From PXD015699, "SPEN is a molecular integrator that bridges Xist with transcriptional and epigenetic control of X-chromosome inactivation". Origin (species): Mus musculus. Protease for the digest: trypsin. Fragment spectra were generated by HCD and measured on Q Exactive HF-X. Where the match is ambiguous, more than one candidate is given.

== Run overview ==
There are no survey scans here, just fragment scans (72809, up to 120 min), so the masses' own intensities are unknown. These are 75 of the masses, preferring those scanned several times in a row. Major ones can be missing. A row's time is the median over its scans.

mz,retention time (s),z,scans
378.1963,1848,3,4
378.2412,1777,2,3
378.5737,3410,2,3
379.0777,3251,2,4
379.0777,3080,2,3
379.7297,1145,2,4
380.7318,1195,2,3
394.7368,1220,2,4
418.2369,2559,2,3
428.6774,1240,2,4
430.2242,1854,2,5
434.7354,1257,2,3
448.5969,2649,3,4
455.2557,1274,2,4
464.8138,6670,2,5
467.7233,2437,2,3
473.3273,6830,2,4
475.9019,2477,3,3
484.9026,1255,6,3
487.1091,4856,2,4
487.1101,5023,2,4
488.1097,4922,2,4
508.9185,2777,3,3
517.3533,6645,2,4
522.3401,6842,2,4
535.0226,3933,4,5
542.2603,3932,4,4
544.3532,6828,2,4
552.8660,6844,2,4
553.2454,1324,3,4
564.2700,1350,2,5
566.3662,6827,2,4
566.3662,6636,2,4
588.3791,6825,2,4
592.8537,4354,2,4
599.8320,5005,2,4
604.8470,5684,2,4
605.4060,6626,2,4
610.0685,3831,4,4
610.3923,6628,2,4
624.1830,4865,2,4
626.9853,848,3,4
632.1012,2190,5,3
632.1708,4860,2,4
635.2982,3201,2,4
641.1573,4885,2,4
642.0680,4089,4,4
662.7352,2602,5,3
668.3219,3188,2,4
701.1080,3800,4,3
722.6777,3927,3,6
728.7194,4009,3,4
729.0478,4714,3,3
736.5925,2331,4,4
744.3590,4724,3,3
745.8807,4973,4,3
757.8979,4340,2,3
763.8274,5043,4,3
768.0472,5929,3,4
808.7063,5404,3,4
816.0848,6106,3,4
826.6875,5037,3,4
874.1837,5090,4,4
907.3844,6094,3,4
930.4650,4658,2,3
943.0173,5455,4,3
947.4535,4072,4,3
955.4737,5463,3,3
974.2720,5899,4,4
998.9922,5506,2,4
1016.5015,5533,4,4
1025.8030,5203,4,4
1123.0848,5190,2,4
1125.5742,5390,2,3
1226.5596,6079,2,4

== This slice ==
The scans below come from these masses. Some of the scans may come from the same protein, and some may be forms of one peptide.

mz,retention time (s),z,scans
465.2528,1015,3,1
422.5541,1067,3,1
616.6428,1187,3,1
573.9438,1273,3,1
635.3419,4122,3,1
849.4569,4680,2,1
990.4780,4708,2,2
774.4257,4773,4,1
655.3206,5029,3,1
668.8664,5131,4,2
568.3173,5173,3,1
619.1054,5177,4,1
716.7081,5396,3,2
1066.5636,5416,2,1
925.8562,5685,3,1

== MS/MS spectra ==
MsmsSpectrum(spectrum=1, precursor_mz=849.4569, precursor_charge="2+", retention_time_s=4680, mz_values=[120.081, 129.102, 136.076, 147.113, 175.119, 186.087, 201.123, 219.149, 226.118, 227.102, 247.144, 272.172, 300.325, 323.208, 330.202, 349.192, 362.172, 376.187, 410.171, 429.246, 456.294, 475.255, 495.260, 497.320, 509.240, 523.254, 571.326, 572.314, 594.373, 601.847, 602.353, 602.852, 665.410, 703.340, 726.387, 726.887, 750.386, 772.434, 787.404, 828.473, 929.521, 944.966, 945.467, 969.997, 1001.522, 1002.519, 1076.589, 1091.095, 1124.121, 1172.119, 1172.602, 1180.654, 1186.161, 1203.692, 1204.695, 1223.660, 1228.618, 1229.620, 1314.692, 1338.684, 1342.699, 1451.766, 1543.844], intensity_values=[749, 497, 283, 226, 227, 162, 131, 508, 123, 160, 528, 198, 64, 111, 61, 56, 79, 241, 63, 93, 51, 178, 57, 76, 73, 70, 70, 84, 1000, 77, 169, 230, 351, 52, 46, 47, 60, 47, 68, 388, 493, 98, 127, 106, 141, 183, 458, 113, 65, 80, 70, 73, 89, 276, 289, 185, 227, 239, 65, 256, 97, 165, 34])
Top hit: VFLDFFTYAPPKPR, confident
From: Pumilio homolog 3 (Pum3, Q8BKS9)
Interpreted peaks: 175.12 is y1, 272.17 is y2, 497.32 is y4, 594.37 is y5, 665.41 is y6, 828.47 is y7, 929.52 is y8, 1076.59 is y9, 1223.66 is y10, 1338.68 is y11, 1451.77 is y12, 726.39 is y12^2, 247.14 is b2, 475.26 is b4, 219.15 is a2, 323.21 is int. PPK, 376.19 is int. FLD, 410.17 is int. DFF, 523.25 is int. FLDF, 120.08 is immonium F, 136.08 is immonium Y, 726.89 is y12^2 13C

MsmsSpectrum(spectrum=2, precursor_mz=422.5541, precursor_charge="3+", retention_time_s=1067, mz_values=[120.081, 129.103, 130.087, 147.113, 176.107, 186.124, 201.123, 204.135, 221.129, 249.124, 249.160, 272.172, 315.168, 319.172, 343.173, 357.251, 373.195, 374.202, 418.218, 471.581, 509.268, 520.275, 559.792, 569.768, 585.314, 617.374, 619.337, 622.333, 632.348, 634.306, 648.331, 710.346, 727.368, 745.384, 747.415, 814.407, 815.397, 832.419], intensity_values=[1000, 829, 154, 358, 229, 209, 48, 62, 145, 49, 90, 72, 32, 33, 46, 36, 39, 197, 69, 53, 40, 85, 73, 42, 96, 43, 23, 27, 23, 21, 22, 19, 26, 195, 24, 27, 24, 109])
Top hit: FTGKSPQTSQGK, confident
From: Pumilio homolog 3 (Pum3, Q8BKS9)
Interpreted peaks: 147.11 is y1, 204.14 is y2, 520.28 is y5, 648.33 is y6, 745.38 is y7, 373.20 is y7^2, 832.42 is y8, 509.27 is y10^2, 559.79 is y11^2, 249.12 is b2, 129.10 is y1-H2O, 130.09 is y1-NH3, 186.12 is y2-H2O, 315.17 is y3-NH3, 727.37 is y7-H2O, 814.41 is y8-H2O, 815.40 is y8-NH3, 221.13 is a2, 374.20 is int. TGKS, 120.08 is immonium F

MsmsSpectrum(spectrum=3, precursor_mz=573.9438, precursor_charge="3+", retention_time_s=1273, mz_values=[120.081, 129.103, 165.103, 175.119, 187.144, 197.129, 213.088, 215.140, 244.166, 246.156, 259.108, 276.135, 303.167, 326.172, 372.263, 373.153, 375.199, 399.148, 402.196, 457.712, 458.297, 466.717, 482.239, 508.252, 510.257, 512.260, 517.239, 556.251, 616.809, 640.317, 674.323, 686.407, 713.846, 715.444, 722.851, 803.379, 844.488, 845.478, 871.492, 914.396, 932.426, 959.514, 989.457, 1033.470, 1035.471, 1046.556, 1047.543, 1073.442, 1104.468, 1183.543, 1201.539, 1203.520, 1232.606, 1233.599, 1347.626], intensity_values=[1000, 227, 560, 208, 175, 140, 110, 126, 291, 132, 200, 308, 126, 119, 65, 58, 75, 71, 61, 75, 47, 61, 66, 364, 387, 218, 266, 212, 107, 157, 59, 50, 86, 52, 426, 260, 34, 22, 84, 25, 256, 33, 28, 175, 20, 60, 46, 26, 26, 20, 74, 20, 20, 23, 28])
Top hit: FQPDGESDESGAKKPK, confident
From: Pumilio homolog 3 (Pum3, Q8BKS9)
Interpreted peaks: 244.17 is y2, 372.26 is y3, 715.44 is y7, 844.49 is y8, 959.51 is y9, 1046.56 is y10, 1232.61 is y12, 616.81 is y12^2, 1347.63 is y13, 674.32 is y13^2, 722.85 is y14^2, 482.24 is y14^3, 276.14 is b2, 129.10 is y1-H2O, 713.85 is y14-H2O^2, 259.11 is b2-NH3, 399.15 is int. PDGE, 120.08 is immonium F, 1233.60 is y12 13C

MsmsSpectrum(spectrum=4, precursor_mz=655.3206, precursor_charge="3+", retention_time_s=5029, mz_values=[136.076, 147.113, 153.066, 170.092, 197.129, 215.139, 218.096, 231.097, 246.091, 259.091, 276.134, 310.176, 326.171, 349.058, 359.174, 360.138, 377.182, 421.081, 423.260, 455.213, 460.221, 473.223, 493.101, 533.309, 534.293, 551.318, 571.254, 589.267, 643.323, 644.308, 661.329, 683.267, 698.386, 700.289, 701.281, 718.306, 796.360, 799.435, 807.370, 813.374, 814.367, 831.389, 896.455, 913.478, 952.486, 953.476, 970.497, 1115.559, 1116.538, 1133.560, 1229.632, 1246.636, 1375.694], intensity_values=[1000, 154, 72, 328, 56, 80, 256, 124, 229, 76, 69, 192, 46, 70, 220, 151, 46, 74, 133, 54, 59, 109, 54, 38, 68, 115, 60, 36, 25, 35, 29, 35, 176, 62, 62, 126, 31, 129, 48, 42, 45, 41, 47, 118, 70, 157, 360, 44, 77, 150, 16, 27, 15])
Top hit: NMLTEELYGNTFQLYK, confident
From: Pumilio homolog 3 (Pum3, Q8BKS9)
Interpreted peaks: 147.11 is y1, 310.18 is y2, 423.26 is y3, 551.32 is y4, 698.39 is y5, 799.44 is y6, 913.48 is y7, 970.50 is y8, 1133.56 is y9, 1246.64 is y10, 1375.69 is y11, 246.09 is b2, 359.17 is b3, 460.22 is b4, 589.27 is b5, 718.31 is b6, 831.39 is b7, 533.31 is y4-H2O, 534.29 is y4-NH3, 896.46 is y7-NH3, 952.49 is y8-H2O, 953.48 is y8-NH3, 1115.56 is y9-H2O, 1116.54 is y9-NH3, 571.25 is b5-H2O, 701.28 is b6-NH3, 813.37 is b7-H2O, 814.37 is b7-NH3, 218.10 is a2, 197.13 is int. LT-H2O, 215.14 is int. LT, 231.10 is int. TE, 259.09 is int. EE, 276.13 is int. FQ, 360.14 is int. TEE, 377.18 is int. TFQ, 473.22 is int. LTEE, 136.08 is immonium Y

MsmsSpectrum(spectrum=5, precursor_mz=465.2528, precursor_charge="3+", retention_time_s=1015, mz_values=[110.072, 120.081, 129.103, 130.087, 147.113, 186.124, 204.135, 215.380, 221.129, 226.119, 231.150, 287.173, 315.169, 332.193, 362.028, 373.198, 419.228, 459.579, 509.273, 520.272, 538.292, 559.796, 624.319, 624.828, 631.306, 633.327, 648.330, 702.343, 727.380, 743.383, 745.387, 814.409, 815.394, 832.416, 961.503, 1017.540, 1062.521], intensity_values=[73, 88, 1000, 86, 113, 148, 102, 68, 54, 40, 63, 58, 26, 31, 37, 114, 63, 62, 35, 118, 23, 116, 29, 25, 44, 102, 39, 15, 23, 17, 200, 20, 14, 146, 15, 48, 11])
Compared with scan 2, the neutral mass is about 128.10 Da heavier. The peaks in common include scan 2's y2, y5, y6, y7, y7^2, y8, y10^2 and y11^2.
Top hit: KFTGKSPQTSQGK, confident
From: Pumilio homolog 3 (Pum3, Q8BKS9)
Interpreted peaks: 147.11 is y1, 204.14 is y2, 332.19 is y3, 419.23 is y4, 520.27 is y5, 648.33 is y6, 745.39 is y7, 373.20 is y7^2, 832.42 is y8, 1017.54 is y10, 509.27 is y10^2, 559.80 is y11^2, 633.33 is y12^2, 624.32 is b12^2, 129.10 is y1-H2O, 130.09 is y1-NH3, 186.12 is y2-H2O, 315.17 is y3-NH3, 631.31 is y6-NH3, 727.38 is y7-H2O, 814.41 is y8-H2O, 815.39 is y8-NH3, 459.58 is precursor-NH3^3, 226.12 is int. PQ, 287.17 is int. TGK, 120.08 is immonium F

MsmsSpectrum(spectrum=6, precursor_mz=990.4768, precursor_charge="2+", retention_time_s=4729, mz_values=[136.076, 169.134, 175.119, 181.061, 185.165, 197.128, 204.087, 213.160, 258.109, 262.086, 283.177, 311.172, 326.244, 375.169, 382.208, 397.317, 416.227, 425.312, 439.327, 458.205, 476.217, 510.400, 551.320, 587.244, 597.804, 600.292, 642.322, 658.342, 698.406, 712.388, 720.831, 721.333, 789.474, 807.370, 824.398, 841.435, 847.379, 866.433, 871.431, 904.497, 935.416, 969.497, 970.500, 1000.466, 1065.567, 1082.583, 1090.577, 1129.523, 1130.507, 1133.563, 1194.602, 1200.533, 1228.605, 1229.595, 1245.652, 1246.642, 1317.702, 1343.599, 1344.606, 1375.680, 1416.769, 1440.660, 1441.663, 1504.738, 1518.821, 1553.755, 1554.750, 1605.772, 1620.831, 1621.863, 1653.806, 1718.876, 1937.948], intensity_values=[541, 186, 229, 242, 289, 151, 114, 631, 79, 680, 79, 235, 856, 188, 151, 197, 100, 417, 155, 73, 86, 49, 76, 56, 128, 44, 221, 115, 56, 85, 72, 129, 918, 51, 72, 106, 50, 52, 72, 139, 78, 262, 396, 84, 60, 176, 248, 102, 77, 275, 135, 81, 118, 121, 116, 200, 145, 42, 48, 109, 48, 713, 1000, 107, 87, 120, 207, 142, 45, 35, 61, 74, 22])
Relative to scan 4, the neutral mass is about 16.00 Da heavier. Recurring here: that scan's y4, y8, y9, y10 and y11. Moved by the same mass: that scan's b2 to 262.09, b3 to 375.17, b4 to 476.22, b7 to 847.38.
Top hit: NM(ox)LTEELYGNTFQLYK, confident
From: Pumilio homolog 3 (Pum3, Q8BKS9)
Interpreted peaks: 551.32 is y4, 970.50 is y8, 1133.56 is y9, 1246.64 is y10, 1375.68 is y11, 1504.74 is y12, 1605.77 is y13, 1718.88 is y14, 262.09 is b2, 375.17 is b3, 476.22 is b4, 847.38 is b7, 311.17 is b3-CH4SO, 458.21 is b4-H2O, 587.24 is b5-H2O, 136.08 is immonium Y
Further peaks fit a co-eluting peptide: LVLVLPDVEEQTPESPGR [z=2] - 175.12 is y1, 213.16 is b2, 326.24 is b3, 416.23 is y4, 425.31 is b4, 642.32 is y6, 871.43 is y8, 1000.47 is y9, 1343.60 is y12, 1440.66 is y13

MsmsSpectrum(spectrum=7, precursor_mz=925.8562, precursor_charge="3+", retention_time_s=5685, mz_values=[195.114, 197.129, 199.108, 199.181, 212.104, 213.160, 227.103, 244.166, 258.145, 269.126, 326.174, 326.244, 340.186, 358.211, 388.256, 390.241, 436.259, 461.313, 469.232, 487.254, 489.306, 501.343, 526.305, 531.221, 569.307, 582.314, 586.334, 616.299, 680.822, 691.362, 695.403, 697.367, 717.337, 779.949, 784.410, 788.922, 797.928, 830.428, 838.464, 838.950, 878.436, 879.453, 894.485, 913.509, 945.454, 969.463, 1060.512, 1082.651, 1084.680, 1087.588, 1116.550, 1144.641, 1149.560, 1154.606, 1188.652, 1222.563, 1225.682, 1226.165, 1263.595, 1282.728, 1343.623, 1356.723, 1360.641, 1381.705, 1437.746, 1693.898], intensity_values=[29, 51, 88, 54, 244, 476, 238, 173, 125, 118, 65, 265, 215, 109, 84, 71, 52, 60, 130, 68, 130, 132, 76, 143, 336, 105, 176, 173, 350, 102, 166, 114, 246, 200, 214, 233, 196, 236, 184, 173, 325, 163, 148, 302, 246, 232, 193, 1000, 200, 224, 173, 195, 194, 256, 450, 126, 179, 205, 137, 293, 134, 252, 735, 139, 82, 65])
Top hit: VLLYLMSPRDPAHTVPELIELLQK, probable
From: Pumilio homolog 3 (Pum3, Q8BKS9)
Interpreted peaks: 388.26 is y3, 501.34 is y4, 1082.65 is y9, 1087.59 is y19^2, 1225.68 is y21^2, 213.16 is b2, 326.24 is b3, 489.31 is b4, 1188.65 is b10, 1356.72 is b12, 797.93 is b14^2, 1693.90 is b15, 258.15 is y2-NH3, 788.92 is b14-H2O^2, 838.46 is b15-H2O^2, 838.95 is b15-NH3^2, 461.31 is a4, 326.17 is int. VPE, 340.19 is int. PEL, 390.24 is int. LLY, 582.31 is int. PELIE, 695.40 is int. PELIEL

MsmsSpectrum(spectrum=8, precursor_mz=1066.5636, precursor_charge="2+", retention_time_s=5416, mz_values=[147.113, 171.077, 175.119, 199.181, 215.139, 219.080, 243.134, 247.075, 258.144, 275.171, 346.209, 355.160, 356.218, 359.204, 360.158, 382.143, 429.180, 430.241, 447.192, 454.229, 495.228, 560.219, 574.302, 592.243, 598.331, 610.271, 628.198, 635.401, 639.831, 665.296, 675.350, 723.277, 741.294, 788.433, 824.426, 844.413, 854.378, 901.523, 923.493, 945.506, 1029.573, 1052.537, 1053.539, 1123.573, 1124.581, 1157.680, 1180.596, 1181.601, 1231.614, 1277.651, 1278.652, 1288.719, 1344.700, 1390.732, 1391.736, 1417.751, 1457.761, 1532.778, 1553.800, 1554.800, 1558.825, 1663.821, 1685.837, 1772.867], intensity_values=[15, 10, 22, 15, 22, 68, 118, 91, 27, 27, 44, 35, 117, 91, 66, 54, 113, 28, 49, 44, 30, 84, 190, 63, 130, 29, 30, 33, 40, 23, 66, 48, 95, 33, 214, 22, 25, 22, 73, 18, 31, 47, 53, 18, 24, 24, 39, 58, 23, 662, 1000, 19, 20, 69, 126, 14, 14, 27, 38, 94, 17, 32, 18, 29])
Top hit: LELIMDEMKQILTPMAQK, confident
From: Pumilio homolog 3 (Pum3, Q8BKS9)
Interpreted peaks: 147.11 is y1, 275.17 is y2, 346.21 is y3, 574.30 is y5, 675.35 is y6, 788.43 is y7, 901.52 is y8, 1029.57 is y9, 1157.68 is y10, 1288.72 is y11, 1417.75 is y12, 1532.78 is y13, 1663.82 is y14, 945.51 is y16^2, 243.13 is b2, 356.22 is b3, 844.41 is b7, 1231.61 is b10, 1344.70 is b11, 1457.76 is b12, 1558.83 is b13, 258.14 is y2-NH3, 215.14 is a2
Further peaks fit a co-eluting peptide: DMISMYLPGAEVPEPAAPSR [z=2] - 175.12 is y1, 247.08 is b2, 359.20 is y3, 360.16 is b3, 430.24 is y4, 447.19 is b4, 598.33 is y6, 741.29 is b6, 824.43 is y8, 854.38 is b7, 923.49 is y9, 1052.54 is y10, 1123.57 is y11, 1180.60 is y12, 1277.65 is y13, 1390.73 is y14, 1553.80 is y15

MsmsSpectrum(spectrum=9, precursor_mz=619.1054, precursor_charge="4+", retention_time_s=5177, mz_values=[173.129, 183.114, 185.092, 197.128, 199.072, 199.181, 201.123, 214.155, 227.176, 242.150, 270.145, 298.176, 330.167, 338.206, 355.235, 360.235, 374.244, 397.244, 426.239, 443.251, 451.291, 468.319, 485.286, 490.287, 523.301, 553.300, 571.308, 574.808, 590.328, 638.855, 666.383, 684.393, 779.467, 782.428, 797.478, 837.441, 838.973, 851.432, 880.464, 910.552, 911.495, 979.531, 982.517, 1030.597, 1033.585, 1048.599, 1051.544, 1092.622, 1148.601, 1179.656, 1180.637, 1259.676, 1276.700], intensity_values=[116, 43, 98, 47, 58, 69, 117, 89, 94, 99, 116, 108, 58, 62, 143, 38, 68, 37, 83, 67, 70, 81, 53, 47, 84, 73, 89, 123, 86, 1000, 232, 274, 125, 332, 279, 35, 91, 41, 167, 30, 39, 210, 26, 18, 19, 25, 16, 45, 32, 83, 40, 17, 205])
Top hit: QIIISEIISSLPSIVNDKYGRK, confident
From: Pumilio homolog 3 (Pum3, Q8BKS9)
Interpreted peaks: 360.24 is y3, 523.30 is y4, 880.46 is y7, 979.53 is y8, 1092.62 is y9, 1179.66 is y10, 590.33 is y10^2, 1276.70 is y11, 638.86 is y11^2, 426.24 is y11^3, 782.43 is y14^2, 838.97 is y15^2, 242.15 is b2, 355.24 is b3, 468.32 is b4, 684.39 is b6, 797.48 is b7, 1259.68 is y11-NH3, 338.21 is b3-NH3, 451.29 is b4-NH3, 666.38 is b6-H2O, 779.47 is b7-H2O, 214.16 is a2, 173.13 is int. IS-CO, 183.11 is int. IS-H2O, 185.09 is int. PS, 199.18 is int. II-CO, 201.12 is int. IS, 227.18 is int. II, 298.18 is int. SLP, 330.17 is int. ISE, 397.24 is int. PSIV, 443.25 is int. IISE

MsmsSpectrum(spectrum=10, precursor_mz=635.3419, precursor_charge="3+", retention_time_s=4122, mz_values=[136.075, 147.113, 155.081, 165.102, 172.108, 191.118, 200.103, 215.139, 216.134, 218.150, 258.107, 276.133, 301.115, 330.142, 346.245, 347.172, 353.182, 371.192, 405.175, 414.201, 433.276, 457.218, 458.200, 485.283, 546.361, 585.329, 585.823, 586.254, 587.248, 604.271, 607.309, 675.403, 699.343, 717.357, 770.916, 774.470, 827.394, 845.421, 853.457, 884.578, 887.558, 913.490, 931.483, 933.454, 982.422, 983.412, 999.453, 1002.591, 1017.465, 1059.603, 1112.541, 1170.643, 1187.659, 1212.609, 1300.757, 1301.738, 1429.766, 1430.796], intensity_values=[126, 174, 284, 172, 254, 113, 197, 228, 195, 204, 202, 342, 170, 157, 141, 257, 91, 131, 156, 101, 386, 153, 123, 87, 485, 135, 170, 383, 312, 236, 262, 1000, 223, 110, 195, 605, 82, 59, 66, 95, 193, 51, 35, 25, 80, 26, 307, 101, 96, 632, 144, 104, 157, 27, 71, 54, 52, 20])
Top hit: QAFQELQGDLVELSKAK, confident
From: Pumilio homolog 3 (Pum3, Q8BKS9)
Interpreted peaks: 147.11 is y1, 218.15 is y2, 346.25 is y3, 433.28 is y4, 546.36 is y5, 675.40 is y6, 774.47 is y7, 887.56 is y8, 1002.59 is y9, 1059.60 is y10, 1187.66 is y11, 1300.76 is y12, 200.10 is b2, 347.17 is b3, 604.27 is b5, 717.36 is b6, 845.42 is b7, 1017.47 is b9, 1170.64 is y11-NH3, 585.33 is y11-H2O^2, 585.82 is y11-NH3^2, 770.92 is y14-NH3^2, 330.14 is b3-NH3, 457.22 is b4-H2O, 458.20 is b4-NH3, 587.25 is b5-NH3, 699.34 is b6-H2O, 999.45 is b9-H2O, 1112.54 is b10-H2O, 172.11 is a2, 216.13 is int. SK, 258.11 is int. QE, 276.13 is int. FQ, 301.12 is int. QGD, 353.18 is int. QEL-H2O, 371.19 is int. QEL, 405.18 is int. FQE, 414.20 is int. LQGD

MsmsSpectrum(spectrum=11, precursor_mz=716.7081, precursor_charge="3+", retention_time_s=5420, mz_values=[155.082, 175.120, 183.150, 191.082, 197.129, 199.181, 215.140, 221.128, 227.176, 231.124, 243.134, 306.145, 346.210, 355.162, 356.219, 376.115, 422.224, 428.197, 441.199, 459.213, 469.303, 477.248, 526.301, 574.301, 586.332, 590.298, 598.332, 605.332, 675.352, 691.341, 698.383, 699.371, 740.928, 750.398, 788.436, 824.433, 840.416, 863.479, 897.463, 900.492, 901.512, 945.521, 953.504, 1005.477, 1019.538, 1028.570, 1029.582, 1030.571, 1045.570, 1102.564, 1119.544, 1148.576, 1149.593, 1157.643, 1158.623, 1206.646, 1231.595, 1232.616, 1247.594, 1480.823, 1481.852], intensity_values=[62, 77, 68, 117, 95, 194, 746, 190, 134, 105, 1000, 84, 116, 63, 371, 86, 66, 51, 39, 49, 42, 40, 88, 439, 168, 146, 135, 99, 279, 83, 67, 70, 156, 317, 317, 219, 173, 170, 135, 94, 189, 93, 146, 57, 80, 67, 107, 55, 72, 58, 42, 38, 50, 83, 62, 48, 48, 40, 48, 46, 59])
Relative to scan 8, this peptide measures about 15.99 Da heavier. The peaks in common include that scan's b2, b3, y3, y5, y6, y7, y8 and y9. Moved by the same mass, divided by the ion's charge: scan 8's b10 to 1247.59, y16^2 to 953.50.
Top hit: LELIMDEM(ox)KQILTPMAQK, possible; or LELIM(ox)DEMKQILTPMAQK, possible
Too few site-determining ions to place the modification firmly.
From: Pumilio homolog 3 (Pum3, Q8BKS9)
Interpreted peaks under the best match: 346.21 is y3, 477.25 is y4, 574.30 is y5, 675.35 is y6, 788.44 is y7, 901.51 is y8, 1029.58 is y9, 840.42 is y14^2, 953.50 is y16^2, 243.13 is b2, 356.22 is b3, 469.30 is b4, 1119.54 is b9, 1247.59 is b10, 215.14 is a2, 199.18 is int. LI-CO, 227.18 is int. LI, 428.20 is int. PMAQ

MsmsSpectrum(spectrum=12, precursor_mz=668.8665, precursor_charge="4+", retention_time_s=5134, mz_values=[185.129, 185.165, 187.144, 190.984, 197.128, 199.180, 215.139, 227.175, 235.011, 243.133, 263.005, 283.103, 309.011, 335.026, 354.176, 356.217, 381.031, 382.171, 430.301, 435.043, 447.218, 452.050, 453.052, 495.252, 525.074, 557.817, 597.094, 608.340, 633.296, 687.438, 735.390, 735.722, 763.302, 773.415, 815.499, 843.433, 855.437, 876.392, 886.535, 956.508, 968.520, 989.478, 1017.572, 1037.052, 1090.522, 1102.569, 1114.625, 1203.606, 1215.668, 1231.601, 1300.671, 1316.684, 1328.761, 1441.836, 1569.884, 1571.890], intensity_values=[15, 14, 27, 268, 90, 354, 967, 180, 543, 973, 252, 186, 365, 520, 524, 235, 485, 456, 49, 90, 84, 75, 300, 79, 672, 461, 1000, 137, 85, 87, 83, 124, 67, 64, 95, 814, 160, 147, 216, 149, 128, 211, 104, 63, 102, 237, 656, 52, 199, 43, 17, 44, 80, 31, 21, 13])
Against scan 8, this peptide measures about 540.32 Da heavier. Recurring here: that scan's b2, b3 and b10. Moved by the same mass: scan 8's y1 to 687.44 (y6 here), y2 to 815.50 (y7 here), y3 to 886.54 (y8 here), y5 to 1114.63 (y10 here), y6 to 1215.67 (y11 here).
Top hit: LELIMDEMKQILTPMAQKEAVIK, confident
From: Pumilio homolog 3 (Pum3, Q8BKS9)
Interpreted peaks: 430.30 is y4, 687.44 is y6, 815.50 is y7, 886.54 is y8, 1017.57 is y9, 1114.63 is y10, 557.82 is y10^2, 1215.67 is y11, 608.34 is y11^2, 1328.76 is y12, 1441.84 is y13, 1569.88 is y14, 1037.05 is y18^2, 1102.57 is y19^2, 735.39 is y19^3, 243.13 is b2, 356.22 is b3, 1231.60 is b10, 215.14 is a2, 1203.61 is a10, 735.72 is y19^3 13C

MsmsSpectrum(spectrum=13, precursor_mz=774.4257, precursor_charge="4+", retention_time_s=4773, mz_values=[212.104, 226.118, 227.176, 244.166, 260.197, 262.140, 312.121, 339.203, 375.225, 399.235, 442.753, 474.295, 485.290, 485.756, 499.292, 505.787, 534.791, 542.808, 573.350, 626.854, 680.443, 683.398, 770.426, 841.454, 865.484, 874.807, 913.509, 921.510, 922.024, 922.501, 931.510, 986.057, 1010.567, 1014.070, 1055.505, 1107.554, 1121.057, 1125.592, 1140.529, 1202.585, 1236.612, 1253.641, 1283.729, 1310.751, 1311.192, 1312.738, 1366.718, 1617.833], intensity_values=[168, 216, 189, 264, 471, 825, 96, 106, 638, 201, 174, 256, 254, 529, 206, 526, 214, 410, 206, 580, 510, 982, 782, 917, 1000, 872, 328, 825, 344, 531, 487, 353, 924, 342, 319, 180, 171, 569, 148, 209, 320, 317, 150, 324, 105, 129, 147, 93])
Top hit: RRELLESISPALLSYLQGHTQEVVLDK, confident
From: Pumilio homolog 3 (Pum3, Q8BKS9)
Interpreted peaks: 262.14 is y2, 375.23 is y3, 474.30 is y4, 931.51 is y8, 534.79 is y9^2, 1125.59 is y10, 1253.64 is y11, 1366.72 is y12, 399.24 is b6^2, 442.75 is b7^2, 499.29 is b8^2, 542.81 is b9^2, 626.85 is b11^2, 683.40 is b12^2, 1014.07 is b18^2, 841.45 is b22^3, 1311.19 is b23^2, 913.51 is y8-H2O, 1236.61 is y11-NH3, 227.18 is int. LL

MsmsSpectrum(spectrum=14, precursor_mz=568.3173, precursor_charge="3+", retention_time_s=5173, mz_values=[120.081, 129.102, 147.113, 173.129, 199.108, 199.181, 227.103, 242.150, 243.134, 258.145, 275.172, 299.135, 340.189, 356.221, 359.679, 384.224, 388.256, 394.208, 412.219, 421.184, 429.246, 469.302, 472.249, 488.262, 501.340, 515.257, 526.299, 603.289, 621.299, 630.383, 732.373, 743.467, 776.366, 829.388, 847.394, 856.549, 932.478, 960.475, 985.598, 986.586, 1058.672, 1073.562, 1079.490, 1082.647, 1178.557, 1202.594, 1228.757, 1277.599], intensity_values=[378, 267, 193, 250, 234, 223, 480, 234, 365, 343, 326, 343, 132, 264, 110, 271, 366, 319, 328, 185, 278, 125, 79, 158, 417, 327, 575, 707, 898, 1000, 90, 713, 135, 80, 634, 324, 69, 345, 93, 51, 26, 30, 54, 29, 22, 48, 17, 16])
Compared with scan 7, the neutral mass is about 1072.62 Da lighter. The peaks in common include scan 7's y3, y4 and y9.
Top hit: DPAHTVPELIELLQK, confident
From: Pumilio homolog 3 (Pum3, Q8BKS9)
Interpreted peaks: 147.11 is y1, 275.17 is y2, 388.26 is y3, 501.34 is y4, 630.38 is y5, 743.47 is y6, 856.55 is y7, 985.60 is y8, 1082.65 is y9, 421.18 is b4, 621.30 is b6, 359.68 is b7^2, 847.39 is b8, 960.48 is b9, 1073.56 is b10, 129.10 is y1-H2O, 258.15 is y2-NH3, 603.29 is b6-H2O, 829.39 is b8-H2O, 932.48 is a9, 199.11 is int. PE-CO, 227.10 is int. PE, 242.15 is int. LQ, 243.13 is int. EL, 340.19 is int. PEL, 356.22 is int. ELI, 469.30 is int. LIEL

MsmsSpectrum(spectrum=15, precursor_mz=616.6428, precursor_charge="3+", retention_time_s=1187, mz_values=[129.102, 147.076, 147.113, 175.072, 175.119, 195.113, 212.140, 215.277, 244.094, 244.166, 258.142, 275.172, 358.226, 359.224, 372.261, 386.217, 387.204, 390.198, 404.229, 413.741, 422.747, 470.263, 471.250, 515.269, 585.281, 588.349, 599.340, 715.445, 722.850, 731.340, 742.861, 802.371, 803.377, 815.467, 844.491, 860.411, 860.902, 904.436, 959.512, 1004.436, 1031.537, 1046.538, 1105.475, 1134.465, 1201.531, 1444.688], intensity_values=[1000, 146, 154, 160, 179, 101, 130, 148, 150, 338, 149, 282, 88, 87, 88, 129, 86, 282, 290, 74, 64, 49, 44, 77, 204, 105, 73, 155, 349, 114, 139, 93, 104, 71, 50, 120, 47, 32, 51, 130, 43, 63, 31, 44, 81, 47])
Compared with scan 3, the neutral mass is about 128.10 Da heavier. Shared peaks include scan 3's y2, y3, y7, y8, y9, y10 and y14^2. Moved by the same mass: that scan's b2 to 404.23 (b3 here).
Top hit: KFQPDGESDESGAKKPK, confident
From: Pumilio homolog 3 (Pum3, Q8BKS9)
Interpreted peaks: 147.11 is y1, 244.17 is y2, 372.26 is y3, 715.45 is y7, 358.23 is y7^2, 844.49 is y8, 422.75 is y8^2, 959.51 is y9, 1046.54 is y10, 1444.69 is y14, 722.85 is y14^2, 860.41 is y16^2, 404.23 is b3, 802.37 is b7, 1004.44 is b9, 129.10 is y1-H2O, 413.74 is y8-H2O^2, 471.25 is y9-H2O^2, 515.27 is y10-NH3^2, 386.22 is b3-H2O, 387.20 is b3-NH3

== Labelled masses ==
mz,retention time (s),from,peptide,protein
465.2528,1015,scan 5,KFTGKSPQTSQGK,Pum3
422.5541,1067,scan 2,FTGKSPQTSQGK,Pum3
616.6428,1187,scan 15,KFQPDGESDESGAKKPK,Pum3
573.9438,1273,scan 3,FQPDGESDESGAKKPK,Pum3
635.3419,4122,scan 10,QAFQELQGDLVELSKAK,Pum3
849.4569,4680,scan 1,VFLDFFTYAPPKPR,Pum3
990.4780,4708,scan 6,NM(ox)LTEELYGNTFQLYK,Pum3
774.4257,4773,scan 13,RRELLESISPALLSYLQGHTQEVVLDK,Pum3
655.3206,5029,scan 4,NMLTEELYGNTFQLYK,Pum3
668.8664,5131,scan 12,LELIMDEMKQILTPMAQKEAVIK,Pum3
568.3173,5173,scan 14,DPAHTVPELIELLQK,Pum3
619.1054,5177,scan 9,QIIISEIISSLPSIVNDKYGRK,Pum3
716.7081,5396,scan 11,LELIMDEM(ox)KQILTPMAQK (site uncertain),Pum3
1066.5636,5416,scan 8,LELIMDEMKQILTPMAQK,Pum3
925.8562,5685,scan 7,VLLYLMSPRDPAHTVPELIELLQK,Pum3

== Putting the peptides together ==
- Scans 1, 2, 3, 4, 5, 6, 7, 8, 9, 10, 11, 12, 13, 14 and 15: 13 peptides of Pumilio homolog 3 (Pum3, Q8BKS9). These scans cover residues 8-20, 92-108, 196-212, 268-283, 301-323, 330-343, 418-463 and 478-504 of its 647 residues.